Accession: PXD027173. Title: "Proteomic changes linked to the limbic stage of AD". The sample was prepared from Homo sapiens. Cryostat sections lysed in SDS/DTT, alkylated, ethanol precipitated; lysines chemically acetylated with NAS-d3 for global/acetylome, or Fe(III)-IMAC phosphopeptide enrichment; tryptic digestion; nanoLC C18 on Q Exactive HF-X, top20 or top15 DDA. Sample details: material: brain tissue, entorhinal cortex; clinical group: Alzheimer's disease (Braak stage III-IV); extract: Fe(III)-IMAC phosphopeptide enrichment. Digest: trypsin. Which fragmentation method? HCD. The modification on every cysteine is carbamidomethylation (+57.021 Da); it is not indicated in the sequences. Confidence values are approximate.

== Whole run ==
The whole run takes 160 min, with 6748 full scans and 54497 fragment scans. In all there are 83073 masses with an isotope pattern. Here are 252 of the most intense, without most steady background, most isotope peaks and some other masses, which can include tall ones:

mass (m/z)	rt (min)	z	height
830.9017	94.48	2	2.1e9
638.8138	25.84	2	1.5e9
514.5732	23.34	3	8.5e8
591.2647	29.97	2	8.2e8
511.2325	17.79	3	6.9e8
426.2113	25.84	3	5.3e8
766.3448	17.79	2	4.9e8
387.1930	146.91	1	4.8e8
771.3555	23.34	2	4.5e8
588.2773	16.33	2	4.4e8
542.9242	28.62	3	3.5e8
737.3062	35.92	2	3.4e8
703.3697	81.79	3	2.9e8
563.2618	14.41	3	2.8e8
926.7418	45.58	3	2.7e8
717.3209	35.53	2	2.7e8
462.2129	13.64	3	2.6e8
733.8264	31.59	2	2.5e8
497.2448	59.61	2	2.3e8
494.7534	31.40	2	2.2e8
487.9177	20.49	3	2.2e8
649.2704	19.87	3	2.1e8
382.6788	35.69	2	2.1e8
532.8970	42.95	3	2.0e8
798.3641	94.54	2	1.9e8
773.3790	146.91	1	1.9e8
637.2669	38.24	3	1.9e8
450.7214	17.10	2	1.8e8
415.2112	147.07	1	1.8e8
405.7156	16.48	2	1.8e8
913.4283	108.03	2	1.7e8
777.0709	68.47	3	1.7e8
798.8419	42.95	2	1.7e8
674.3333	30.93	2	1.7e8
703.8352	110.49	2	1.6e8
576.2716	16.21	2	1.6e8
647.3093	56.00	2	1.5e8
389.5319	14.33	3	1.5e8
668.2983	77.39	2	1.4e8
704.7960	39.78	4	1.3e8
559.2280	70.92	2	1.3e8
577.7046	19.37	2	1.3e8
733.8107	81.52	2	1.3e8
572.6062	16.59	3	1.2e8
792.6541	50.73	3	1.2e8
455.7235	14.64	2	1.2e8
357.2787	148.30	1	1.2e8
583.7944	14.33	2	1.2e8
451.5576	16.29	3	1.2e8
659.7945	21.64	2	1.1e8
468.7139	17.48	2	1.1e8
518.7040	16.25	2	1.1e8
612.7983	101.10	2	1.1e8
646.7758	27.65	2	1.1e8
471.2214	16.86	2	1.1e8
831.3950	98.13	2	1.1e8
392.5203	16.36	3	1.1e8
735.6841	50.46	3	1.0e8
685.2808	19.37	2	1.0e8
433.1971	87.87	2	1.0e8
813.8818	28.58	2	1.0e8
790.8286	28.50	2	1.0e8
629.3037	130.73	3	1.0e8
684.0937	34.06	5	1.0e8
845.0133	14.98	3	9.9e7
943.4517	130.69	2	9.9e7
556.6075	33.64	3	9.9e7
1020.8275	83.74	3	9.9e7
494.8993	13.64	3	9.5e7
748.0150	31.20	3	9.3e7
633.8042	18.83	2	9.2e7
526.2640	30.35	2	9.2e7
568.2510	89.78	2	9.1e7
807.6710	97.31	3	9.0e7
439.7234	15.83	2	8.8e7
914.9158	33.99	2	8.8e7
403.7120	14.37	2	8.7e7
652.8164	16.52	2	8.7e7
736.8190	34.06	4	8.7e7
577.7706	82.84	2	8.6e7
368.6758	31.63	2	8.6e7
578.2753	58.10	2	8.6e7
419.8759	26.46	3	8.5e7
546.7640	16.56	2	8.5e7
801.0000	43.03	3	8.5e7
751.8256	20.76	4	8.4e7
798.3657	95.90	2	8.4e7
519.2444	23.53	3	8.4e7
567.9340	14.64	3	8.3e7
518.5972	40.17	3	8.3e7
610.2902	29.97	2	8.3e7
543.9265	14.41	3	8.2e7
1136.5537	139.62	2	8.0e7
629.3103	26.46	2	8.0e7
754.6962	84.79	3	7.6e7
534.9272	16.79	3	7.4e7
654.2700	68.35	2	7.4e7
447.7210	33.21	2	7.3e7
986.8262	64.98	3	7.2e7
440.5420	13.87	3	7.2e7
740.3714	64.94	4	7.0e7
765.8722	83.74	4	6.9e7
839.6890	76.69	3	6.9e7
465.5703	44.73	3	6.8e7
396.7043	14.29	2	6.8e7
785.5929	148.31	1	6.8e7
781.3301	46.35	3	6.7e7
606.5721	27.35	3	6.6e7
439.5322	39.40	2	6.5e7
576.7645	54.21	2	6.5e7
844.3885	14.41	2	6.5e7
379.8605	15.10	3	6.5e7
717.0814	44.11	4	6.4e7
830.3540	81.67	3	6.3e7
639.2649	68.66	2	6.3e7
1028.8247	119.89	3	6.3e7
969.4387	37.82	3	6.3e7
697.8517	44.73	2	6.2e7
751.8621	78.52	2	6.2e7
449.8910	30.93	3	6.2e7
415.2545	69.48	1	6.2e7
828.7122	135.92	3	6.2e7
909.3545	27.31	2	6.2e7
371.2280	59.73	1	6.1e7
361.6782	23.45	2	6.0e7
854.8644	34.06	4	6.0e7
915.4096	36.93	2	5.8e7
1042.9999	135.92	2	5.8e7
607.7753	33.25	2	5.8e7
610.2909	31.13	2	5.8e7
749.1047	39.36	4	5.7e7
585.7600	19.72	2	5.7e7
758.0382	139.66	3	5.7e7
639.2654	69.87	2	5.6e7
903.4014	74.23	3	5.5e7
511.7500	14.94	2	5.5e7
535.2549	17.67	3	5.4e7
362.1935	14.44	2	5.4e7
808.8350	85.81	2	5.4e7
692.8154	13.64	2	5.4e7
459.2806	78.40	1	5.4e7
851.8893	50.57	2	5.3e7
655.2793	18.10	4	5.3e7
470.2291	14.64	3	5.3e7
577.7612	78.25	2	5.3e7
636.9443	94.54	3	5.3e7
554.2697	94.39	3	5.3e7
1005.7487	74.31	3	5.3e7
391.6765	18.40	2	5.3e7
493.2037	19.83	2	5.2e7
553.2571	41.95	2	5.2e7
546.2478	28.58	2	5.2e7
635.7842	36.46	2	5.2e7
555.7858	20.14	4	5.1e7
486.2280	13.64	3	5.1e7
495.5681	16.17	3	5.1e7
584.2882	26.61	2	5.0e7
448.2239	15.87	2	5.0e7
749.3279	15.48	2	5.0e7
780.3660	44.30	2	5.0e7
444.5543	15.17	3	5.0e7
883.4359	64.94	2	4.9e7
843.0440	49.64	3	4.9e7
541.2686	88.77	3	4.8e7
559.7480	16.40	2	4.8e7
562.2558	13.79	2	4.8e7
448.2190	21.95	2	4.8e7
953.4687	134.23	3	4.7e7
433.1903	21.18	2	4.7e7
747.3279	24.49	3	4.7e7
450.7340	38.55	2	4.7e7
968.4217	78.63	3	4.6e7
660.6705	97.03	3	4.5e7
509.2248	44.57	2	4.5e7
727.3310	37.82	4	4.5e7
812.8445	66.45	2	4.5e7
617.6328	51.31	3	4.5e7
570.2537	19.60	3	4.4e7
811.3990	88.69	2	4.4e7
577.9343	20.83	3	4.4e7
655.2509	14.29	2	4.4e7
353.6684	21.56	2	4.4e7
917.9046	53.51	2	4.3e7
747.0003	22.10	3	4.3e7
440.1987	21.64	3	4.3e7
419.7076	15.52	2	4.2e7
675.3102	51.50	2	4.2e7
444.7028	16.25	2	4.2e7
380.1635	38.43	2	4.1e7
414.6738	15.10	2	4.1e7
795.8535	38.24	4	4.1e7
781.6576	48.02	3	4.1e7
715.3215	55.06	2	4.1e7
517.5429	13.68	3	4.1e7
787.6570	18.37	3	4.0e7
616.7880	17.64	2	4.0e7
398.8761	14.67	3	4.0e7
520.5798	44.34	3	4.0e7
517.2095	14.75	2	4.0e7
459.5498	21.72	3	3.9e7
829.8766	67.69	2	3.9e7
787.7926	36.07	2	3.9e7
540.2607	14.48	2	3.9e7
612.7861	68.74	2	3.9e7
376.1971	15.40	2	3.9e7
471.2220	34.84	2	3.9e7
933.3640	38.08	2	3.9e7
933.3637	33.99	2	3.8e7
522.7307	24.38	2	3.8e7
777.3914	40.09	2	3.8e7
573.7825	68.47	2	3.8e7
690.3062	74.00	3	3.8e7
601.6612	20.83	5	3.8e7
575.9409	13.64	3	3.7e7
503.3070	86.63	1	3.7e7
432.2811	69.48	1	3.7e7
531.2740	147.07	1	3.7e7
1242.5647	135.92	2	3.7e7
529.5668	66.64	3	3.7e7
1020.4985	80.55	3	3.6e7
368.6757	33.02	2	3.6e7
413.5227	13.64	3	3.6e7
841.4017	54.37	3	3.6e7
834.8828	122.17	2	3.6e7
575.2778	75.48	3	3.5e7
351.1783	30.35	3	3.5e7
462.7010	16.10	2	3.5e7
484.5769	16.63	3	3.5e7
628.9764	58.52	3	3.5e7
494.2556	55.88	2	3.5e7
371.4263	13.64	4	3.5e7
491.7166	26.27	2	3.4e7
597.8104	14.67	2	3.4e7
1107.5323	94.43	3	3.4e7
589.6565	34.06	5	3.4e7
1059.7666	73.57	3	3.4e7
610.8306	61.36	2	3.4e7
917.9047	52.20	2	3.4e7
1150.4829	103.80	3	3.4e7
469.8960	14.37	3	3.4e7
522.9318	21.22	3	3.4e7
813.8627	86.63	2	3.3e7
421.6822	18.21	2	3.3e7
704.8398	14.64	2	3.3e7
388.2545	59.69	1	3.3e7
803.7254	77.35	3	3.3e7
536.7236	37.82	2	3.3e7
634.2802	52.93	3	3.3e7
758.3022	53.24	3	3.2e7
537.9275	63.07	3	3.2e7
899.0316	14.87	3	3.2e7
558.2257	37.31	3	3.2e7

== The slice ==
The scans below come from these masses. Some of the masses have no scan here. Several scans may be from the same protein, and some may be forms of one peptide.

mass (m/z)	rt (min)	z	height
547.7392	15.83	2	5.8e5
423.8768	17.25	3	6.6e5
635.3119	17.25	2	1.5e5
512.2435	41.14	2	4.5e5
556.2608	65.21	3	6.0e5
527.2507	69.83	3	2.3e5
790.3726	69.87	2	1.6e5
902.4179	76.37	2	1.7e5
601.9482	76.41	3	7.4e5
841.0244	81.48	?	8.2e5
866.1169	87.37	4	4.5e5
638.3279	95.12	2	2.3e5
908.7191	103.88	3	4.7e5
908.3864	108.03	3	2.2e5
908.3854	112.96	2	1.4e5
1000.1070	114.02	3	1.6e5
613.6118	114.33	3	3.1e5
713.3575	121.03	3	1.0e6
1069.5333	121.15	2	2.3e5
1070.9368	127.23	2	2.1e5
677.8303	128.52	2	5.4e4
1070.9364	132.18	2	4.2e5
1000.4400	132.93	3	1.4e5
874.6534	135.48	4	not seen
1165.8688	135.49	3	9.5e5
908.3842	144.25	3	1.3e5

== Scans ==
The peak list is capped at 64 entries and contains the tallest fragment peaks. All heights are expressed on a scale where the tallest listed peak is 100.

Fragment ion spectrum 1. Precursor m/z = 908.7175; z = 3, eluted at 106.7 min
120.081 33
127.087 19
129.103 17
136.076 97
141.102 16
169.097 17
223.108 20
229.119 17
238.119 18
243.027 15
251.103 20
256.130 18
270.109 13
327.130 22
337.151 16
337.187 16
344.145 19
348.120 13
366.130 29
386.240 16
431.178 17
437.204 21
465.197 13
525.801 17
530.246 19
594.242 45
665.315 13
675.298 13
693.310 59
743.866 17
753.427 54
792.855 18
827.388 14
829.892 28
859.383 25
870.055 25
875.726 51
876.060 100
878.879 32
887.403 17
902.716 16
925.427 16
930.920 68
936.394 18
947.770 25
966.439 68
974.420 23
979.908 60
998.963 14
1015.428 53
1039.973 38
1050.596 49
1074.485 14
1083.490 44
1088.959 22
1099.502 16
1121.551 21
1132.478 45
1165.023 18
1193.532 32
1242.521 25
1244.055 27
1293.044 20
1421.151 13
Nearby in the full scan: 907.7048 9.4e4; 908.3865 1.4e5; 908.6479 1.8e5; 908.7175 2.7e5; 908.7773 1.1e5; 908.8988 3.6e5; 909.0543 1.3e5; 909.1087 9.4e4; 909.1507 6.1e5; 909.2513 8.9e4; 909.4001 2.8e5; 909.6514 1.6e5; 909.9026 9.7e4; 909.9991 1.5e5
Peptide: GPGDTSNFDDYEEEEIRVS[Phospho]INEK with an M+1 precursor [0.60]
Peak assignments:
120.081	F immonium
127.087	a2
129.103	y1-H2O
136.076	Y immonium
327.130	b4
859.383	y13++
875.726	p-H3PO4+++
876.060	p-H3PO4+++ iso1
902.716	p-NH3+++
925.427	y15-H3PO4++
974.420	y15++
998.963	y16-H3PO4++
1099.502	y18-H3PO4++

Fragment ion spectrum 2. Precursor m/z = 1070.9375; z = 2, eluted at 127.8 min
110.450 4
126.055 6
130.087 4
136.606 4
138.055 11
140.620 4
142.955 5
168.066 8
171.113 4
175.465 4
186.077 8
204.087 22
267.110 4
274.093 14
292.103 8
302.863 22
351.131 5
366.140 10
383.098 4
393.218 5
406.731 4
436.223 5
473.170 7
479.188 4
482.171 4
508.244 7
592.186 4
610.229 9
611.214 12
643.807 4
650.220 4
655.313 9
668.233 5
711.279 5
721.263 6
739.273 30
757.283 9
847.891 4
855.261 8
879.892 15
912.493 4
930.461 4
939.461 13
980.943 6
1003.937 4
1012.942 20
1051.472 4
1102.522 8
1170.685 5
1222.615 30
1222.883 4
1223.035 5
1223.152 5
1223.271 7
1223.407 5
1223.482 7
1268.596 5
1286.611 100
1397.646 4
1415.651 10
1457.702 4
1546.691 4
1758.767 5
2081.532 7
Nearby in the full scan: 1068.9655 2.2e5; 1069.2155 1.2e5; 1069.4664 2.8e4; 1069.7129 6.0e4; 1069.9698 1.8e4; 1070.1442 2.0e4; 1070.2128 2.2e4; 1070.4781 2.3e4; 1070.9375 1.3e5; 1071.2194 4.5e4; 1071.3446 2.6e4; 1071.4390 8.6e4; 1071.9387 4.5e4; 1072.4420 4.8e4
Peptide: GASS[Phospho]PDMEPSYGGGLFDM[Oxidation]VK [0.70]; alternatively GAS[Phospho]SPDMEPSYGGGLFDM[Oxidation]VK [0.20]
Peak assignments (top candidate):
130.087	y1-NH3
383.098	b4
393.218	y3
473.170	internal-PDME
508.244	y4
643.807	y12++
655.313	y5
757.283	b8-H3PO4
847.891	y16-CH4SO++
855.261	b8
879.892	y16++
939.461	y9
1102.522	y10
1222.615	y12-CH4SO
1268.596	y12-H2O
1286.611	y12
1397.646	y13-H2O
1415.651	y13
1546.691	y14
1758.767	y16

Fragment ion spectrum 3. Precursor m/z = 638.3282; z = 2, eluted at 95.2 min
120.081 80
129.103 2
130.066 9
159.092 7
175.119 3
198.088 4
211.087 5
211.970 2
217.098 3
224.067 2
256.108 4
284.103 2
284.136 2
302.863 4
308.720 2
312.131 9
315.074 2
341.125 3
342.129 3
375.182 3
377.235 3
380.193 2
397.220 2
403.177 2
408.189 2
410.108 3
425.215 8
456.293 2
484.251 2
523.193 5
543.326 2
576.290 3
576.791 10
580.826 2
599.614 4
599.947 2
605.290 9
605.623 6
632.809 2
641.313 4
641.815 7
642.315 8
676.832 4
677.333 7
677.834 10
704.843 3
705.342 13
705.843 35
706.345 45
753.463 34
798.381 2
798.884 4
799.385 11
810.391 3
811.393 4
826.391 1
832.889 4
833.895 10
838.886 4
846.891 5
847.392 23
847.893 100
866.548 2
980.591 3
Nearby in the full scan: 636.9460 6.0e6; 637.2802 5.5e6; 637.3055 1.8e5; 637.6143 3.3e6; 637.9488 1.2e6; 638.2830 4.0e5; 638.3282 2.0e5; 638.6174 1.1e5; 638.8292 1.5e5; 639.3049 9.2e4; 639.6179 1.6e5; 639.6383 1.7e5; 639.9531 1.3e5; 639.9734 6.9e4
Peptide: S[Phospho]AGNIPLSPLAR [0.90]
Peak assignments:
175.119	y1
198.088	b3-H3PO4
312.131	b4-H3PO4
377.235	y7++
410.108	b4
425.215	b5-H3PO4
456.293	y4
523.193	b5
543.326	y5
753.463	y7
866.548	y8
980.591	y9

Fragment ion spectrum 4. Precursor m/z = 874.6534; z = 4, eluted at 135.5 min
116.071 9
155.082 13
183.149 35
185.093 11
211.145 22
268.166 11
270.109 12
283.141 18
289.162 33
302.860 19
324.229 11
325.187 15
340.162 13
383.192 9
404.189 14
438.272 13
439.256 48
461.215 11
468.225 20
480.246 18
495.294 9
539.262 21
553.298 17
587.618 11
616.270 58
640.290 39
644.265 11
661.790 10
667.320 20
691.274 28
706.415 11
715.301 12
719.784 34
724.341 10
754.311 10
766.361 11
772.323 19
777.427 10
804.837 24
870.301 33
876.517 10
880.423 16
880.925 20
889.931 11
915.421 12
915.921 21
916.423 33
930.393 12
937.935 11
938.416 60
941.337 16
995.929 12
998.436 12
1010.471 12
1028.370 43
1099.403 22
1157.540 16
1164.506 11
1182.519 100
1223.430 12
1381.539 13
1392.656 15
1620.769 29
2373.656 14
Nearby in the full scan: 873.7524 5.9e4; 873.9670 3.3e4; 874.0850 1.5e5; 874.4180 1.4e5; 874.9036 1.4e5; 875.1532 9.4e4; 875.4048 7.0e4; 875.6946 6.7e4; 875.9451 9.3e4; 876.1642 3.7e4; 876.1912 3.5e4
Peptide: SPPWAGAGGTGAGDPILDPGLGLGPGQASASS[Phospho]PDDGGR [0.75]; alternatively SPPWAGAGGTGAGDPILDPGLGLGPGQASAS[Phospho]SPDDGGR [0.20]
Peak assignments (top candidate):
155.082	internal-PG
183.149	internal-PI-CO
185.093	b2
211.145	internal-PI
268.166	internal-PGL
270.109	internal-GDP
283.141	internal-PGQ
289.162	y3
324.229	internal-PIL
325.187	internal-PGLG
340.162	internal-GPGQ
383.192	internal-GDPI
404.189	y4
438.272	internal-PGLGL
439.256	internal-DPIL
468.225	b4
495.294	internal-PGLGLG
539.262	b5
616.270	y6
667.320	b7
691.274	y14++
719.784	y15++
724.341	b8
772.323	y8-H3PO4
804.837	y17++
870.301	y8
930.393	y10-H3PO4
938.416	y20++
941.337	y9
995.929	y21++
1010.471	b12
1028.370	y10
1099.403	y11
1157.540	y24++
1164.506	b14-H2O
1182.519	b14
1381.539	y14
1392.656	b16
1620.769	b18

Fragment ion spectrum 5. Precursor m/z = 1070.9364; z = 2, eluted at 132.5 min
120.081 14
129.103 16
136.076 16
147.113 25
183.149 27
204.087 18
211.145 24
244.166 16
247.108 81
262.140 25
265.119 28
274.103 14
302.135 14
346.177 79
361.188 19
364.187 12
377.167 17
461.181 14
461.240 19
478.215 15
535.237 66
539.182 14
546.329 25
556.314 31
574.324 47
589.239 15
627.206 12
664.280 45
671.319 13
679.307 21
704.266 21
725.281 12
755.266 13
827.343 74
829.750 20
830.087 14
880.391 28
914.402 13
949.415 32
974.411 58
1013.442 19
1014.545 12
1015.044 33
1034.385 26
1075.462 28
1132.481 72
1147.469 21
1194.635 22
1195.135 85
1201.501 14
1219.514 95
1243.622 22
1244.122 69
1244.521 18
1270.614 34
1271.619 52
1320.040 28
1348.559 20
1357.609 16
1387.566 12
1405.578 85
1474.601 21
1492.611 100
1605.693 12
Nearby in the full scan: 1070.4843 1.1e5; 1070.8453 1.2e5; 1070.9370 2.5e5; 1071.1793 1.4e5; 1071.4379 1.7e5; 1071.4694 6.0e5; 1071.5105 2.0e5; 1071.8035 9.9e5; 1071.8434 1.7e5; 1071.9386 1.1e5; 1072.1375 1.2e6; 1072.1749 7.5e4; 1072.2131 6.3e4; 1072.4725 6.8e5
Peptide: GASS[Phospho]PDM[Oxidation]EPSYGGGLFDMVK [0.55]
Peak assignments:
120.081	F immonium
129.103	y1-H2O
136.076	Y immonium
147.113	y1
914.402	y17-H3PO4++
1270.614	y12
1271.619	y12 iso1

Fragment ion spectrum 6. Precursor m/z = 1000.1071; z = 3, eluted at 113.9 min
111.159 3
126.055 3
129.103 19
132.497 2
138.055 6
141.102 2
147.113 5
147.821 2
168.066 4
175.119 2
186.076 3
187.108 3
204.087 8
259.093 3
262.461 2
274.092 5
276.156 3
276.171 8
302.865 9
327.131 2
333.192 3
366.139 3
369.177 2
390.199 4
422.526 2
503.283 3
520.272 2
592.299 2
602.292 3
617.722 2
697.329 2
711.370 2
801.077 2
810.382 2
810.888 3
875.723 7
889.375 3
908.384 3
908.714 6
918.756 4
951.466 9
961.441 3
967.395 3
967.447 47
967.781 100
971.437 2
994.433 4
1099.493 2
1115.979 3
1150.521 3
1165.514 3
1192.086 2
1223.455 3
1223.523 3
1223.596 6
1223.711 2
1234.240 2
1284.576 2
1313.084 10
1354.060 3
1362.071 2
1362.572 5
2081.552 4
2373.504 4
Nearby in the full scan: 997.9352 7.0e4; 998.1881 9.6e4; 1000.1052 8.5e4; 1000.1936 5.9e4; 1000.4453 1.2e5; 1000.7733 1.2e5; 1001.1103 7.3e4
Peptide: FKGPGDTSNFDDYEEEEIRVS[Phospho]INEK [0.45]; alternatively FKGPGDTS[Phospho]NFDDYEEEEIRVSINEK [0.40]
Peak assignments (top candidate):
129.103	y1-H2O
147.113	y1
276.156	y2
276.171	b2
327.131	y5-NH3++
333.192	b3
390.199	y3
503.283	y4
602.292	b6
889.375	y22+++
908.384	y14-NH3++
967.447	p-H3PO4+++
967.781	p-H3PO4+++ iso1
994.433	p-NH3+++
1099.493	y18-H3PO4++
1284.576	y22-H3PO4++
1313.084	b23-H3PO4++
1362.071	b23++
1362.572	b23++ iso1

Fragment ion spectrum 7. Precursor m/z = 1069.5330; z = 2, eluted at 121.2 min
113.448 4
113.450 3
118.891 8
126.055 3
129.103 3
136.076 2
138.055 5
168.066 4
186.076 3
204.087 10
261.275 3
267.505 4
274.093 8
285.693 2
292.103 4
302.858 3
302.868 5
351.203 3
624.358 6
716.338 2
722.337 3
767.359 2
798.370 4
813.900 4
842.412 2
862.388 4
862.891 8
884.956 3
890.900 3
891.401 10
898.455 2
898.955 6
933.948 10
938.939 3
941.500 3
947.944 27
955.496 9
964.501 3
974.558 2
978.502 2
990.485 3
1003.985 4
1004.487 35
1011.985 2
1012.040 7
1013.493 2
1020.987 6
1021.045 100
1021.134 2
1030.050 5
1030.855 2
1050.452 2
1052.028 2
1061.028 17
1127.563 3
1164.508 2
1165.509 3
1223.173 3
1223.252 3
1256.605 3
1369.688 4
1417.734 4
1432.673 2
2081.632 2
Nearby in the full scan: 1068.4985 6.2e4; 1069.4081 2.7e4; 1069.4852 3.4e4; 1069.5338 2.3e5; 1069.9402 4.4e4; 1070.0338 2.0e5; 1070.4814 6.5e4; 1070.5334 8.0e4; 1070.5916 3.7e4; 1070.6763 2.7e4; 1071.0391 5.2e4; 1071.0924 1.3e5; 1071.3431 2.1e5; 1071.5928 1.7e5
Peptide: LRRES[Phospho]PESEGPIYEGLIL [0.90]
Peak assignments:
136.076	Y immonium
624.358	b5-H3PO4
716.338	b12++
722.337	b5
862.388	b14++
862.891	b14++ iso1
890.900	b15++
898.455	b16-H3PO4++
938.939	b16-NH3++
974.558	y9
1003.985	b17++
1004.487	y17-NH3++
1061.028	p-NH3++
1164.508	b9
1165.509	b9 iso1

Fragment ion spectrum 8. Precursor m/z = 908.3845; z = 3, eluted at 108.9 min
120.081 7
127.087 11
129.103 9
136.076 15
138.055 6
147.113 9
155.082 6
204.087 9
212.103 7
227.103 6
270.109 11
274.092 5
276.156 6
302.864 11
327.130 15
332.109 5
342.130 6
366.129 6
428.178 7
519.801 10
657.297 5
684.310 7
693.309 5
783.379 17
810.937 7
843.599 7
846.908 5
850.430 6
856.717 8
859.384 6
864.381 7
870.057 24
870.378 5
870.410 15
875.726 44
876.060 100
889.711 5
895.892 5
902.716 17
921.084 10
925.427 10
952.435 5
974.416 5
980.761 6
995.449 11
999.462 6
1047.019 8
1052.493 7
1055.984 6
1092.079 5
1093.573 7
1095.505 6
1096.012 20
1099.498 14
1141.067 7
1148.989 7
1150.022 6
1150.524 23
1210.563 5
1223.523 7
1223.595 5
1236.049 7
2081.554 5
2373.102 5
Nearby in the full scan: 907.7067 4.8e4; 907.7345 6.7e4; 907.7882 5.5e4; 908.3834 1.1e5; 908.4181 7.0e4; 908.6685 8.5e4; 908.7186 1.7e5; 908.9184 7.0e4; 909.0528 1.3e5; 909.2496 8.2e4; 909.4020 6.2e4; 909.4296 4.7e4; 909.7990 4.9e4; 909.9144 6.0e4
Peptide: GPGDTSNFDDYEEEEIRVS[Phospho]INEK [0.90]
Peak assignments:
120.081	F immonium
127.087	a2
129.103	y1-H2O
136.076	Y immonium
147.113	y1
155.082	b2
212.103	b3
270.109	internal-PGD
276.156	y2
327.130	b4
428.178	b5
859.384	y13++
875.726	p-H3PO4+++
876.060	p-H3PO4+++ iso1
902.716	p-NH3+++
925.427	y15-H3PO4++
974.416	y15++
1055.984	y17-H3PO4++
1099.498	y18-H3PO4++
1150.022	y19-H3PO4++
1236.049	y21-H3PO4++

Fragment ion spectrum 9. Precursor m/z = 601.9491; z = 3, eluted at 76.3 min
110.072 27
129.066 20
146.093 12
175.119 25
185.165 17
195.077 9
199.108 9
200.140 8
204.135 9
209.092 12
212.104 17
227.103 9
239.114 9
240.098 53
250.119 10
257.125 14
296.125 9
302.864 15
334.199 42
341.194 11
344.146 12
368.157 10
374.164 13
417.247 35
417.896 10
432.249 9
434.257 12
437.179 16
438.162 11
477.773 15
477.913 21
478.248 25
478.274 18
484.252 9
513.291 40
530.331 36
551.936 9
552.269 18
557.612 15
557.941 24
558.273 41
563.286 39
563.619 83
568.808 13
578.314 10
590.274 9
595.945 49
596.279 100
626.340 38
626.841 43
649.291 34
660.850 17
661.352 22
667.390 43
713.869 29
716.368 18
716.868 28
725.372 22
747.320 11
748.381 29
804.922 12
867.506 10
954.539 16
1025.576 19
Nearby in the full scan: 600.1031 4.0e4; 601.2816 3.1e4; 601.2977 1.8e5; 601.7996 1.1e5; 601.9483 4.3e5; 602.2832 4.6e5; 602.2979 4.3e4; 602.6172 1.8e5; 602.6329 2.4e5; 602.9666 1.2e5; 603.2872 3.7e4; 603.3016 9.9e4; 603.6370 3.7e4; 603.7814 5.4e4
Peptide: QQES[Phospho]PEASSLHILER [0.99]
Peak assignments:
110.072	H immonium
175.119	y1
199.108	internal-PE-CO
209.092	internal-PE-H2O
227.103	internal-PE
239.114	b2-H2O
240.098	b2-NH3
257.125	b2
334.199	y5++
368.157	b3-H2O
417.247	y3
434.257	y7++
477.773	y8++
478.274	y8++ iso1
513.291	y9++
530.331	y4
568.808	y10-H2O++
595.945	p-H2O+++
596.279	p-NH3+++
626.340	y11++
626.841	y11++ iso1
660.850	y12-H3PO4++
661.352	y12-H3PO4++ iso1
667.390	y5
725.372	y13-H3PO4++
867.506	y7
954.539	y8
1025.576	y9

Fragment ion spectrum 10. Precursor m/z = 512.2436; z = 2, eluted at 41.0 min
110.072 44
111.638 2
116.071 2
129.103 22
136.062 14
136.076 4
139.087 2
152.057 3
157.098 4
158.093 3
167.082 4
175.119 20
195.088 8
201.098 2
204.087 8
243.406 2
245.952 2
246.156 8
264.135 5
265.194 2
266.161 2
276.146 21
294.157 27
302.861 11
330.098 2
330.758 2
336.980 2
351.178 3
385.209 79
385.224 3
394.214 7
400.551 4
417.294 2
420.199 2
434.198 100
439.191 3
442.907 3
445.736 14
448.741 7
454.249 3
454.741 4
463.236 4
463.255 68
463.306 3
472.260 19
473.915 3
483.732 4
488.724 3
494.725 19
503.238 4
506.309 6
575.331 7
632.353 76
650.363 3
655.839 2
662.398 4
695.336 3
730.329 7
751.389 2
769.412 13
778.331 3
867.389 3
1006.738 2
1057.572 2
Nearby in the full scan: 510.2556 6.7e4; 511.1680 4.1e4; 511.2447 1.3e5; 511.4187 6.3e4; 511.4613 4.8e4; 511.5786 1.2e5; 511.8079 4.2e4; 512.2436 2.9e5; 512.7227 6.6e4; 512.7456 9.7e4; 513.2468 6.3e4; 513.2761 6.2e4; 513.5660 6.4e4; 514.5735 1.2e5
Peptide: GVHGS[Phospho]FLAR [0.99]
Peak assignments:
110.072	H immonium
129.103	a2
139.087	b2-H2O
157.098	b2
158.093	y1-NH3
175.119	y1
195.088	internal-HG
246.156	y2
266.161	a3
276.146	b3-H2O
294.157	b3
351.178	b4
385.209	y7-H3PO4++
420.199	b5-H3PO4
434.198	y7++
463.255	p-H3PO4++
483.732	y8++
503.238	p-H2O++
506.309	y4
575.331	y5-H3PO4
632.353	y6-H3PO4
730.329	y6
751.389	b8-H3PO4
769.412	y7-H3PO4
778.331	b7
867.389	y7

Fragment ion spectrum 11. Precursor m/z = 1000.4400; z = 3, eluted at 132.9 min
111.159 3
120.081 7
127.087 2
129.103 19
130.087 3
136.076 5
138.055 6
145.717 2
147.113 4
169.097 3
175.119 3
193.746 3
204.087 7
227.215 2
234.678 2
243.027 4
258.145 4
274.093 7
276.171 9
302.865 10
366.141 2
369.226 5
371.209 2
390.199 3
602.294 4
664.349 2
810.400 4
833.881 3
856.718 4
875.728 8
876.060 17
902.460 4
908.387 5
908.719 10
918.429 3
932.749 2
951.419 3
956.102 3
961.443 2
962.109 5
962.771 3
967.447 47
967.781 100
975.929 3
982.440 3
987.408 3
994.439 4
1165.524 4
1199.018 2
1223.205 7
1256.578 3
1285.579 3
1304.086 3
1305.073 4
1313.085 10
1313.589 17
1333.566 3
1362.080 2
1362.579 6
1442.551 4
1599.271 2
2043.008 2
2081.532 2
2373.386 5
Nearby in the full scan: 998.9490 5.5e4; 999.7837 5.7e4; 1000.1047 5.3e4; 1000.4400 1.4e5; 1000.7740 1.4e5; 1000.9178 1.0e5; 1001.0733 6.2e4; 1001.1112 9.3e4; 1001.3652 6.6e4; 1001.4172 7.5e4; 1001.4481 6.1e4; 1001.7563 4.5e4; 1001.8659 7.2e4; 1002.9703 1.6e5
Peptide: FKGPGDTSNFDDYEEEEIRVS[Phospho]INEK with an M+1 precursor [0.90]
Peak assignments:
120.081	F immonium
129.103	y1-H2O
130.087	y1-NH3
136.076	Y immonium
147.113	y1
258.145	y2-H2O
276.171	b2
390.199	y3
602.294	b6
664.349	y11-H3PO4++
810.400	y13-H3PO4++
908.387	y14-NH3++
967.447	p-H3PO4+++
967.781	p-H3PO4+++ iso1
994.439	p-NH3+++
1199.018	y19++
1313.085	b23-H3PO4++
1313.589	b23-H3PO4++ iso1
1333.566	y22++
1362.080	b23++
1362.579	b23++ iso1

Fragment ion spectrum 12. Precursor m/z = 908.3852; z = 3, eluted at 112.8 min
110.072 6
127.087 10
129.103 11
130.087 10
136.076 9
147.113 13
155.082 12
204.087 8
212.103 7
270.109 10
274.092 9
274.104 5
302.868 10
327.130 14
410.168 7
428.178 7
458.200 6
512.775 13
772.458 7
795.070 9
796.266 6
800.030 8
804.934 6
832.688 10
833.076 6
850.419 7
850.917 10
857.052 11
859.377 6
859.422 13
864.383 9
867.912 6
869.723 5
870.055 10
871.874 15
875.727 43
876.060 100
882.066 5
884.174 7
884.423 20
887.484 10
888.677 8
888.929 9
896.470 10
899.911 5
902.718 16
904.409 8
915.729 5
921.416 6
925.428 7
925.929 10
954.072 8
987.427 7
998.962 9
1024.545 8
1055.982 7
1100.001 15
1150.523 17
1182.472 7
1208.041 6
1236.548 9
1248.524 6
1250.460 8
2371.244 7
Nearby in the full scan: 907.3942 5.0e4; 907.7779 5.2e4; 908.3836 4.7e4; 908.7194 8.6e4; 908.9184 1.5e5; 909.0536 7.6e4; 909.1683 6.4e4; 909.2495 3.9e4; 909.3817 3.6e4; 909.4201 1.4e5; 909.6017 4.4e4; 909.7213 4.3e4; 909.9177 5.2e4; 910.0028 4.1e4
The same precursor as scan 8, but 4 min later. The peaks in common include that scan's b2, b3, b4, b5 and y1.
Peptide: GPGDTSNFDDYEEEEIRVS[Phospho]INEK [0.90]
Peak assignments:
127.087	a2
129.103	y1-H2O
130.087	y1-NH3
136.076	Y immonium
147.113	y1
155.082	b2
212.103	b3
270.109	internal-PGD
274.104	internal-GDT
327.130	b4
410.168	b5-H2O
428.178	b5
867.912	y14-H3PO4++
875.727	p-H3PO4+++
876.060	p-H3PO4+++ iso1
925.428	y15-H3PO4++
925.929	y15-H3PO4++ iso1
998.962	y16-H3PO4++
1055.982	y17-H3PO4++

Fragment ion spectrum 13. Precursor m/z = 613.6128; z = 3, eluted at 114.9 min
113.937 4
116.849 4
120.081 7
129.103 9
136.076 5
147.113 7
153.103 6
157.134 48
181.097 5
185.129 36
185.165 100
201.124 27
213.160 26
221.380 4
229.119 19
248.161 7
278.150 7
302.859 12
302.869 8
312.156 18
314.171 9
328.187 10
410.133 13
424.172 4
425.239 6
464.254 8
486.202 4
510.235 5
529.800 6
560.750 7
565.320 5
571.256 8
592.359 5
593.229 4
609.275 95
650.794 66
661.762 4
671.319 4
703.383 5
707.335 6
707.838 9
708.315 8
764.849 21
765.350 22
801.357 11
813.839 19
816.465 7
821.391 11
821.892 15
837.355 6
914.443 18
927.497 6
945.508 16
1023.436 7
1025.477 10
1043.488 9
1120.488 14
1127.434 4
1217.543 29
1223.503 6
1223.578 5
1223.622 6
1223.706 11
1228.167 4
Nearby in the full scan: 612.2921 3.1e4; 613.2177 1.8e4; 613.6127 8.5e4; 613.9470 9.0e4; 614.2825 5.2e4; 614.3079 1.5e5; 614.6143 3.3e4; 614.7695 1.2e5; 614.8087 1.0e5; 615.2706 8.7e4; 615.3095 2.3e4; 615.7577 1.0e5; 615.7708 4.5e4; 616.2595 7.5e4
Peptide: VIDLT[Phospho]PPWEHYCTK [0.99]
Peak assignments:
129.103	y1-H2O
136.076	Y immonium
147.113	y1
185.165	a2
201.124	internal-ID-CO
213.160	b2
229.119	internal-ID
248.161	y2
328.187	b3
410.133	internal-DLT[Phospho]
510.235	internal-PPWE
560.750	y8++
571.256	y4
609.275	y9++
650.794	y10-H3PO4++
707.335	y11-H3PO4++
707.838	y11-H3PO4++ iso1
708.315	y5
764.849	y12-H3PO4++
765.350	y12-H3PO4++ iso1
813.839	y12++
821.391	y13-H3PO4++
821.892	y13-H3PO4++ iso1
837.355	y6
1023.436	y7
1120.488	y8
1217.543	y9

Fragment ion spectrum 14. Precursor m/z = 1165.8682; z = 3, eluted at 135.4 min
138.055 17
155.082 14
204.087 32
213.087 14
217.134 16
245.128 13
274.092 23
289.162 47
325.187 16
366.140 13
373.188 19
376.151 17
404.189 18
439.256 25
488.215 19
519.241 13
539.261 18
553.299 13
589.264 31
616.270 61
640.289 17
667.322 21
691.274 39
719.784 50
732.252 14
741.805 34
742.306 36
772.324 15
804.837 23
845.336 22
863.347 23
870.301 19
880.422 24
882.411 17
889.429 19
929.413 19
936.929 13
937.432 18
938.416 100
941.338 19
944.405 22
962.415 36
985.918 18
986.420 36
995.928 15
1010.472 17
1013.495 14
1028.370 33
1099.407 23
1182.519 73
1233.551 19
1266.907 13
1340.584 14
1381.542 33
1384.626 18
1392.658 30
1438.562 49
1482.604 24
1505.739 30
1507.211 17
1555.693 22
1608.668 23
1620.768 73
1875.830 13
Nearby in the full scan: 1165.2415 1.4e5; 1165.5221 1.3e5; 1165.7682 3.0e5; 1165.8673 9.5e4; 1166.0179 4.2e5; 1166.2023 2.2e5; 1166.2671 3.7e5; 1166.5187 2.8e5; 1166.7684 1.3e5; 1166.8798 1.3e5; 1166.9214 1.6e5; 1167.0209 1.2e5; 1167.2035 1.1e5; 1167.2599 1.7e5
Peptide: SPPWAGAGGTGAGDPILDPGLGLGPGQASASS[Phospho]PDDGGR [0.70]; alternatively SPPWAGAGGTGAGDPILDPGLGLGPGQASAS[Phospho]SPDDGGR [0.20]
Peak assignments (top candidate):
155.082	internal-PG
213.087	internal-DP
289.162	y3
325.187	internal-PGLG
404.189	y4
439.256	internal-DPIL
539.261	b5
616.270	y6
667.322	b7
691.274	y14++
719.784	y15++
772.324	y8-H3PO4
804.837	y17++
870.301	y8
882.411	b10
889.429	y20-H3PO4++
929.413	y20-H2O++
938.416	y20++
941.338	y9
995.928	y21++
1010.472	b12
1028.370	y10
1099.407	y11
1182.519	b14
1340.584	y15-H3PO4
1381.542	y14
1392.658	b16
1438.562	y15
1505.739	b17
1608.668	y17
1620.768	b18
1875.830	y20

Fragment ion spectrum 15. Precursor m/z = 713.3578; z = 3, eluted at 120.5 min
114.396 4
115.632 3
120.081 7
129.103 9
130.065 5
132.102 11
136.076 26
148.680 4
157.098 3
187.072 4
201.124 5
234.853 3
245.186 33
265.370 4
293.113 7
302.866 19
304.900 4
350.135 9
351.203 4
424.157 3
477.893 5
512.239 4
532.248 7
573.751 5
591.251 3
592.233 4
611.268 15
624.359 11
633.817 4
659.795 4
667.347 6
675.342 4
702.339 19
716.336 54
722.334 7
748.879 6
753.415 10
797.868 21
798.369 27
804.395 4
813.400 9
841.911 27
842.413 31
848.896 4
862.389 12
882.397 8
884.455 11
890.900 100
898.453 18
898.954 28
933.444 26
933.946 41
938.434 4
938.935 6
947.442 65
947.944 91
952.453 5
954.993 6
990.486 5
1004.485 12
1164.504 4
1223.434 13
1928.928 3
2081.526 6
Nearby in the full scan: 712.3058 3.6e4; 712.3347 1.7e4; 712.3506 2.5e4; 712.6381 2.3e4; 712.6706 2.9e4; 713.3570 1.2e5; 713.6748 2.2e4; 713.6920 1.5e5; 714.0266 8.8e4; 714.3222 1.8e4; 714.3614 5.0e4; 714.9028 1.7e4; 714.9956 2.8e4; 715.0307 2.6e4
The same neutral mass as scan 7, at another charge. Shared peaks include scan 7's b5, b9, b12++, b14++ and b15++.
Peptide: LRRES[Phospho]PESEGPIYEGLIL [0.95]
Peak assignments:
132.102	y1
136.076	Y immonium
187.072	internal-EG
245.186	y2
293.113	internal-YE
350.135	internal-YEG
573.751	b9-H2O++
611.268	b10++
624.359	b5-H3PO4
659.795	b11++
667.347	b12-H3PO4++
716.336	b12++
722.334	b5
748.879	b13-H3PO4++
797.868	b13++
798.369	b13++ iso1
813.400	b14-H3PO4++
841.911	b15-H3PO4++
842.413	b15-H3PO4++ iso1
862.389	b14++
890.900	b15++
898.453	b16-H3PO4++
898.954	b16-H3PO4++ iso1
938.434	b16-H2O++
938.935	b16-NH3++
947.442	b16++
947.944	b16++ iso1
954.993	b17-H3PO4++
1004.485	y17-NH3++
1164.504	b9

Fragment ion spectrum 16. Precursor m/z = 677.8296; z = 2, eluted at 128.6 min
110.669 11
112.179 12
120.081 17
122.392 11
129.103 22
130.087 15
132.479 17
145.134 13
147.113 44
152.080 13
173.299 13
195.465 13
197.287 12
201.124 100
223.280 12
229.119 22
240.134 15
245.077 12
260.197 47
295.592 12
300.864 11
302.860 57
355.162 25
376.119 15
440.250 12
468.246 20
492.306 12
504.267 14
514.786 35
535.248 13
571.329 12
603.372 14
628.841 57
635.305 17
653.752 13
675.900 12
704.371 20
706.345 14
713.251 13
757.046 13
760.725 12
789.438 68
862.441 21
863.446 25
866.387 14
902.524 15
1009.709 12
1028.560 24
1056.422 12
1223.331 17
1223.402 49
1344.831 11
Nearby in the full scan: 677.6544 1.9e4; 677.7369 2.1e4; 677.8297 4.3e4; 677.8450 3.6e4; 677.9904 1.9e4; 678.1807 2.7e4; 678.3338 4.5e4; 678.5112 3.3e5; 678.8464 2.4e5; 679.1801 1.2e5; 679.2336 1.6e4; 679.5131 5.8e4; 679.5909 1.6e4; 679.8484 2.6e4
Peptide: DLS[Phospho]GLDAETLLK [0.98]
Peak assignments:
129.103	y1-H2O
130.087	y1-NH3
147.113	y1
201.124	a2
229.119	b2
260.197	y2
355.162	b4-H3PO4
468.246	b5-H3PO4
514.786	y10-H3PO4++
571.329	y11-H3PO4++
603.372	y5
628.841	p-H3PO4++
789.438	y7
902.524	y8
1028.560	y10-H3PO4

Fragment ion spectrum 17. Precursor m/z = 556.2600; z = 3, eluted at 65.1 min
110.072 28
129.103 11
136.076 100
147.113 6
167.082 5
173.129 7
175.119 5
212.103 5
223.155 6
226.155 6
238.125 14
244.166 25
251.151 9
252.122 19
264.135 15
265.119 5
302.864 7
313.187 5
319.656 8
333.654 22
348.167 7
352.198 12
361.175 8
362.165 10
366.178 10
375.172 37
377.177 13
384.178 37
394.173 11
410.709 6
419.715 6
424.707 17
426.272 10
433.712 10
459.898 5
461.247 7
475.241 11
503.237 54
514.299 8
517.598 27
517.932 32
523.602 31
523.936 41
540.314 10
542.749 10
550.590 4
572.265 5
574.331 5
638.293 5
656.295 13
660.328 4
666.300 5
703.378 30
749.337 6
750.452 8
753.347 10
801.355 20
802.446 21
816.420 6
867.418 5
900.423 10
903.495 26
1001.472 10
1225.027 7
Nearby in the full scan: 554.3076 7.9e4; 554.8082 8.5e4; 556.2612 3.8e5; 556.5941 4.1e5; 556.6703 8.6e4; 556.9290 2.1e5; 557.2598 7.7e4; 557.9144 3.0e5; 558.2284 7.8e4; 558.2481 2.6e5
Peptide: HLDHYTVYNLS[Phospho]PK [0.99]
Peak assignments:
110.072	H immonium
129.103	y1-H2O
136.076	Y immonium
147.113	y1
223.155	a2
226.155	y2-H2O
244.166	y2
251.151	b2
252.122	b4++
265.119	internal-YT
313.187	y3-H3PO4
333.654	b5++
348.167	b3-H2O
366.178	b3
375.172	b6-H2O++
384.178	b6++
424.707	b7-H2O++
426.272	y4-H3PO4
433.712	b7++
475.241	a4
503.237	b4
523.602	p-H3PO4+++
523.936	p-H3PO4+++ iso1
540.314	y5-H3PO4
550.590	p-NH3+++
572.265	b9++
638.293	y5
666.300	b5
703.378	y6-H3PO4
749.337	b6-H2O
801.355	y6
802.446	y7-H3PO4
900.423	y7
903.495	y8-H3PO4
1001.472	y8

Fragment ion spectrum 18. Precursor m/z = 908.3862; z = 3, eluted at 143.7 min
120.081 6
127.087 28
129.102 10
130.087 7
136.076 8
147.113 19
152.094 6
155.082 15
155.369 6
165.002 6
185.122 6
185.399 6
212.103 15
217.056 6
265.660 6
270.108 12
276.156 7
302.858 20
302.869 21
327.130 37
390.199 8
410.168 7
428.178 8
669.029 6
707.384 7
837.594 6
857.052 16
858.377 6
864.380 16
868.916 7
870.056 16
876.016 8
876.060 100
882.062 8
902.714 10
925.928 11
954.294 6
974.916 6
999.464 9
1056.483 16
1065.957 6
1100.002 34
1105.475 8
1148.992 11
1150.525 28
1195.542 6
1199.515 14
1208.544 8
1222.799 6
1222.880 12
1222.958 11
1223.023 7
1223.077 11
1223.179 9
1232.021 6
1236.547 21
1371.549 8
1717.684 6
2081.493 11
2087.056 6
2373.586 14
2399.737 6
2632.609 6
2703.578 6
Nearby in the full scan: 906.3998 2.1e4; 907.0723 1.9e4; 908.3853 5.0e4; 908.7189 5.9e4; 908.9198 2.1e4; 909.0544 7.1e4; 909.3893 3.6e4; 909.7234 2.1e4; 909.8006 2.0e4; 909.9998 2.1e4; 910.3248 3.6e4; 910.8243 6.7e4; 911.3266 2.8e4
Same precursor as scan 12, but 31 min later. The peaks in common include that scan's b2, b3, b4, b5 and y1.
Peptide: GPGDTSNFDDYEEEEIRVS[Phospho]INEK [0.70]; alternatively GPGDTSNFDDY[Phospho]EEEEIRVSINEK [0.10]; alternatively GPGDTS[Phospho]NFDDYEEEEIRVSINEK [0.05]
Peak assignments (top candidate):
120.081	F immonium
127.087	a2
129.102	y1-H2O
130.087	y1-NH3
136.076	Y immonium
147.113	y1
155.082	b2
212.103	b3
270.108	internal-PGD
276.156	y2
327.130	b4
390.199	y3
410.168	b5-H2O
428.178	b5
902.714	p-NH3+++

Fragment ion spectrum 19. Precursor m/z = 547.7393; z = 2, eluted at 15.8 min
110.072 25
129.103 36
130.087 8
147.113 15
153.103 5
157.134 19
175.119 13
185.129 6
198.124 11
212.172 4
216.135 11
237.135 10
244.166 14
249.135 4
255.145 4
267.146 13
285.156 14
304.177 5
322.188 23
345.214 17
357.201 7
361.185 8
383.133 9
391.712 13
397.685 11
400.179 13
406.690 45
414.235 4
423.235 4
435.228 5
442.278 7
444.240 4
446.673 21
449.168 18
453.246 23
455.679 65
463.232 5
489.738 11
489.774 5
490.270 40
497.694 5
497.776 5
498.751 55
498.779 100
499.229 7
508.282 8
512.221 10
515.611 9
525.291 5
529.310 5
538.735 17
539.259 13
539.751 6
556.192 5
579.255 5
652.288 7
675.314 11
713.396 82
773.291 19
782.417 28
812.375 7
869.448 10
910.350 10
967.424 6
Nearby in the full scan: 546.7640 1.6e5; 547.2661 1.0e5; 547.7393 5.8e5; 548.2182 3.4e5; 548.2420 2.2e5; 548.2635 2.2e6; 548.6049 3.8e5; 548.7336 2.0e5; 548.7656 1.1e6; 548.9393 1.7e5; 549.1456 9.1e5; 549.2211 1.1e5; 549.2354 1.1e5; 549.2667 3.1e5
Peptide: ALHTCS[Phospho]PTK [0.95]
Peak assignments:
110.072	H immonium
129.103	y1-H2O
130.087	y1-NH3
147.113	y1
157.134	a2
185.129	b2
304.177	b3-H2O
322.188	b3
345.214	y3
406.690	y7-H3PO4++
414.235	y4-H3PO4
423.235	b4
446.673	y7-H2O++
455.679	y7++
463.232	y8-H3PO4++
498.751	p-H3PO4++
538.735	p-H2O++
652.288	b6-H3PO4
675.314	y6-H3PO4
773.291	y6
812.375	y7-H3PO4
910.350	y7

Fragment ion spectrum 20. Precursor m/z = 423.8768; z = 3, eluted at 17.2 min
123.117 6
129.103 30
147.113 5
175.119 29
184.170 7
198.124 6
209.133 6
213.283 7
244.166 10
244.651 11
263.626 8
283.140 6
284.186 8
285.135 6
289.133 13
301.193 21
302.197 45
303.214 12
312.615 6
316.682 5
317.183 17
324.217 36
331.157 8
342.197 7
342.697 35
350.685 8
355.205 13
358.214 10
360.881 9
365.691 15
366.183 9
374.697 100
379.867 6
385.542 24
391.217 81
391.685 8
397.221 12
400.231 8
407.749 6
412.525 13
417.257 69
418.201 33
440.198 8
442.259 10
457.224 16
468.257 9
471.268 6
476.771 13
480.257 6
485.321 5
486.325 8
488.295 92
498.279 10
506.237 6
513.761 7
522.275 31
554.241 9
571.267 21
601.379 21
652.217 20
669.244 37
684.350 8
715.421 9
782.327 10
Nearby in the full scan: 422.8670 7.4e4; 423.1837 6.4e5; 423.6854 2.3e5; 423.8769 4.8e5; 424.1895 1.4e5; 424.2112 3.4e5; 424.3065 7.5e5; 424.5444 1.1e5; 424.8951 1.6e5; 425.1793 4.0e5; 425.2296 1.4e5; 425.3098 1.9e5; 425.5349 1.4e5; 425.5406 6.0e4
Peptide: KCS[Phospho]VNLANKR [0.99]
Peak assignments:
175.119	y1
209.133	y3++
244.651	y4++
289.133	b2
301.193	y5++
303.214	y2
358.214	y6++
391.217	p-H3PO4+++
400.231	y3-NH3
407.749	y7++
417.257	y3
418.201	p-NH3+++
442.259	y8-H3PO4++
457.224	b4-H3PO4
471.268	y4-NH3
488.295	y4
522.275	y9-H3PO4++
571.267	y9++
601.379	y5
652.217	b5-NH3
669.244	b5
684.350	b6-H3PO4
715.421	y6
782.327	b6

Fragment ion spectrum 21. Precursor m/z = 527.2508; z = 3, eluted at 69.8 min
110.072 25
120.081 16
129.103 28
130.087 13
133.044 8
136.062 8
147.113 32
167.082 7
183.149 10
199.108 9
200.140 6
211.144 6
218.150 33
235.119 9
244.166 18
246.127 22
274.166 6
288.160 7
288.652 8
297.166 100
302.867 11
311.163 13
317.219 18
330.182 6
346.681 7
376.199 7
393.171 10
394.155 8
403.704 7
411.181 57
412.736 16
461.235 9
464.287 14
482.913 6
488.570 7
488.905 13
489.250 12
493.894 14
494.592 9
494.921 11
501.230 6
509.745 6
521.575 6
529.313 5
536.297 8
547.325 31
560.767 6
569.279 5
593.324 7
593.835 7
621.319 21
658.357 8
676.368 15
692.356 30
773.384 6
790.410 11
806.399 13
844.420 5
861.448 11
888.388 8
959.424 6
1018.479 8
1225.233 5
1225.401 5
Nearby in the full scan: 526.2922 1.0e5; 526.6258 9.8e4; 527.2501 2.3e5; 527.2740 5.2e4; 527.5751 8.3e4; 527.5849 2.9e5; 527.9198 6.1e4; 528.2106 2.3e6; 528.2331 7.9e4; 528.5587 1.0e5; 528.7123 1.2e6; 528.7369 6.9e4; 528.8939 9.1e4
Peptide: CLHPLANET[Phospho]FVAK [0.99]
Peak assignments:
110.072	H immonium
120.081	F immonium
129.103	y1-H2O
130.087	y1-NH3
133.044	a1
147.113	y1
183.149	internal-PL-CO
200.140	y2-H2O
211.144	internal-PL
218.150	y2
235.119	internal-HP
246.127	a2
274.166	y5-H3PO4++
311.163	b5++
317.219	y3
346.681	b6++
393.171	b3-H2O
403.704	b7++
411.181	b3
464.287	y4
494.592	p-H3PO4+++
509.745	b9-H3PO4++
521.575	p-NH3+++
536.297	y10-H3PO4++
547.325	y5-H3PO4
593.324	a5
621.319	b5
676.368	y6-H3PO4
692.356	b6
790.410	y7-H3PO4
806.399	b7
861.448	y8-H3PO4
888.388	y7
959.424	y8
1018.479	b9-H3PO4

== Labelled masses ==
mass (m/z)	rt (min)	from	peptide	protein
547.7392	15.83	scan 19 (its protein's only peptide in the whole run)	ALHTCS[Phospho]PTK	KCNQ5 (rests on one peptide)
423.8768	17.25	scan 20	KCS[Phospho]VNLANKR	FHL1 (or a close relative)
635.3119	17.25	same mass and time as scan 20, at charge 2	KCS[Phospho]VNLANKR	FHL1 (or a close relative)
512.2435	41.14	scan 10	GVHGS[Phospho]FLAR	PTPN6
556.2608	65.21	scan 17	HLDHYTVYNLS[Phospho]PK	DNAJC6
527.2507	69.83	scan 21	CLHPLANET[Phospho]FVAK	FHL1 (or a close relative)
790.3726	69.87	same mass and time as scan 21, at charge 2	CLHPLANET[Phospho]FVAK	FHL1 (or a close relative)
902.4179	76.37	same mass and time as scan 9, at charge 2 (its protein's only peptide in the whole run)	QQES[Phospho]PEASSLHILER	ANKRD24 (rests on one peptide)
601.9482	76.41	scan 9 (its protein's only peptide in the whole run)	QQES[Phospho]PEASSLHILER	ANKRD24 (rests on one peptide)
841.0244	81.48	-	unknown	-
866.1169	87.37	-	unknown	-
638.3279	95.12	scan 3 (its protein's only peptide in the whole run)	S[Phospho]AGNIPLSPLAR	MAST4 (rests on one peptide)
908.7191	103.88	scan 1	GPGDTSNFDDYEEEEIRVS[Phospho]INEK with an M+1 precursor (uncertain)	PRKACA, if the peptide is right
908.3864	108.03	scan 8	GPGDTSNFDDYEEEEIRVS[Phospho]INEK	PRKACA
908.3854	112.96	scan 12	GPGDTSNFDDYEEEEIRVS[Phospho]INEK	PRKACA
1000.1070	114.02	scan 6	FKGPGDTSNFDDYEEEEIRVS[Phospho]INEK (site uncertain)	PRKACA
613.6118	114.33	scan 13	VIDLT[Phospho]PPWEHYCTK	DNAJC6
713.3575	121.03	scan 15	LRRES[Phospho]PESEGPIYEGLIL	VPS35
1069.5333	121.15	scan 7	LRRES[Phospho]PESEGPIYEGLIL	VPS35
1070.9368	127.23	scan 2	GASS[Phospho]PDMEPSYGGGLFDM[Oxidation]VK (site uncertain)	DNAJC6
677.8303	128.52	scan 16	DLS[Phospho]GLDAETLLK	PTPN6
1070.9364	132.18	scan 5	GASS[Phospho]PDM[Oxidation]EPSYGGGLFDMVK (uncertain)	DNAJC6, if the peptide is right
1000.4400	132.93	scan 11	FKGPGDTSNFDDYEEEEIRVS[Phospho]INEK with an M+1 precursor	PRKACA
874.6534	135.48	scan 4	SPPWAGAGGTGAGDPILDPGLGLGPGQASASS[Phospho]PDDGGR (site uncertain)	PPP1R3F
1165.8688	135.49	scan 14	SPPWAGAGGTGAGDPILDPGLGLGPGQASASS[Phospho]PDDGGR (site uncertain)	PPP1R3F
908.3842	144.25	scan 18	GPGDTSNFDDYEEEEIRVS[Phospho]INEK (site uncertain)	PRKACA

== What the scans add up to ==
- Scans 2, 13 and 17: 3 peptides of Auxilin (DNAJC6, O75061). These scans cover residues 8-27, 102-114 and 371-384 of its 913 residues. Scan 5 may belong here too.
- Scans 6, 8, 11, 12 and 18: 2 peptides of cAMP-dependent protein kinase catalytic subunit alpha (PRKACA, P17612). These scans cover residues 319-343 of its 351 residues. Scan 1 may belong here too.
- Scans 10 and 16: 2 peptides of Tyrosine-protein phosphatase non-receptor type 6 (PTPN6, P29350). These scans cover residues 8-19 and 22-30 of its 595 residues.
- Scans 20 and 21: 2 peptides of Isoform 1 of Four and a half LIM domains protein 1 (FHL1, Q13642-1). These scans cover residues 71-83 and 254-263 of its 280 residues. Each could also come from a close relative.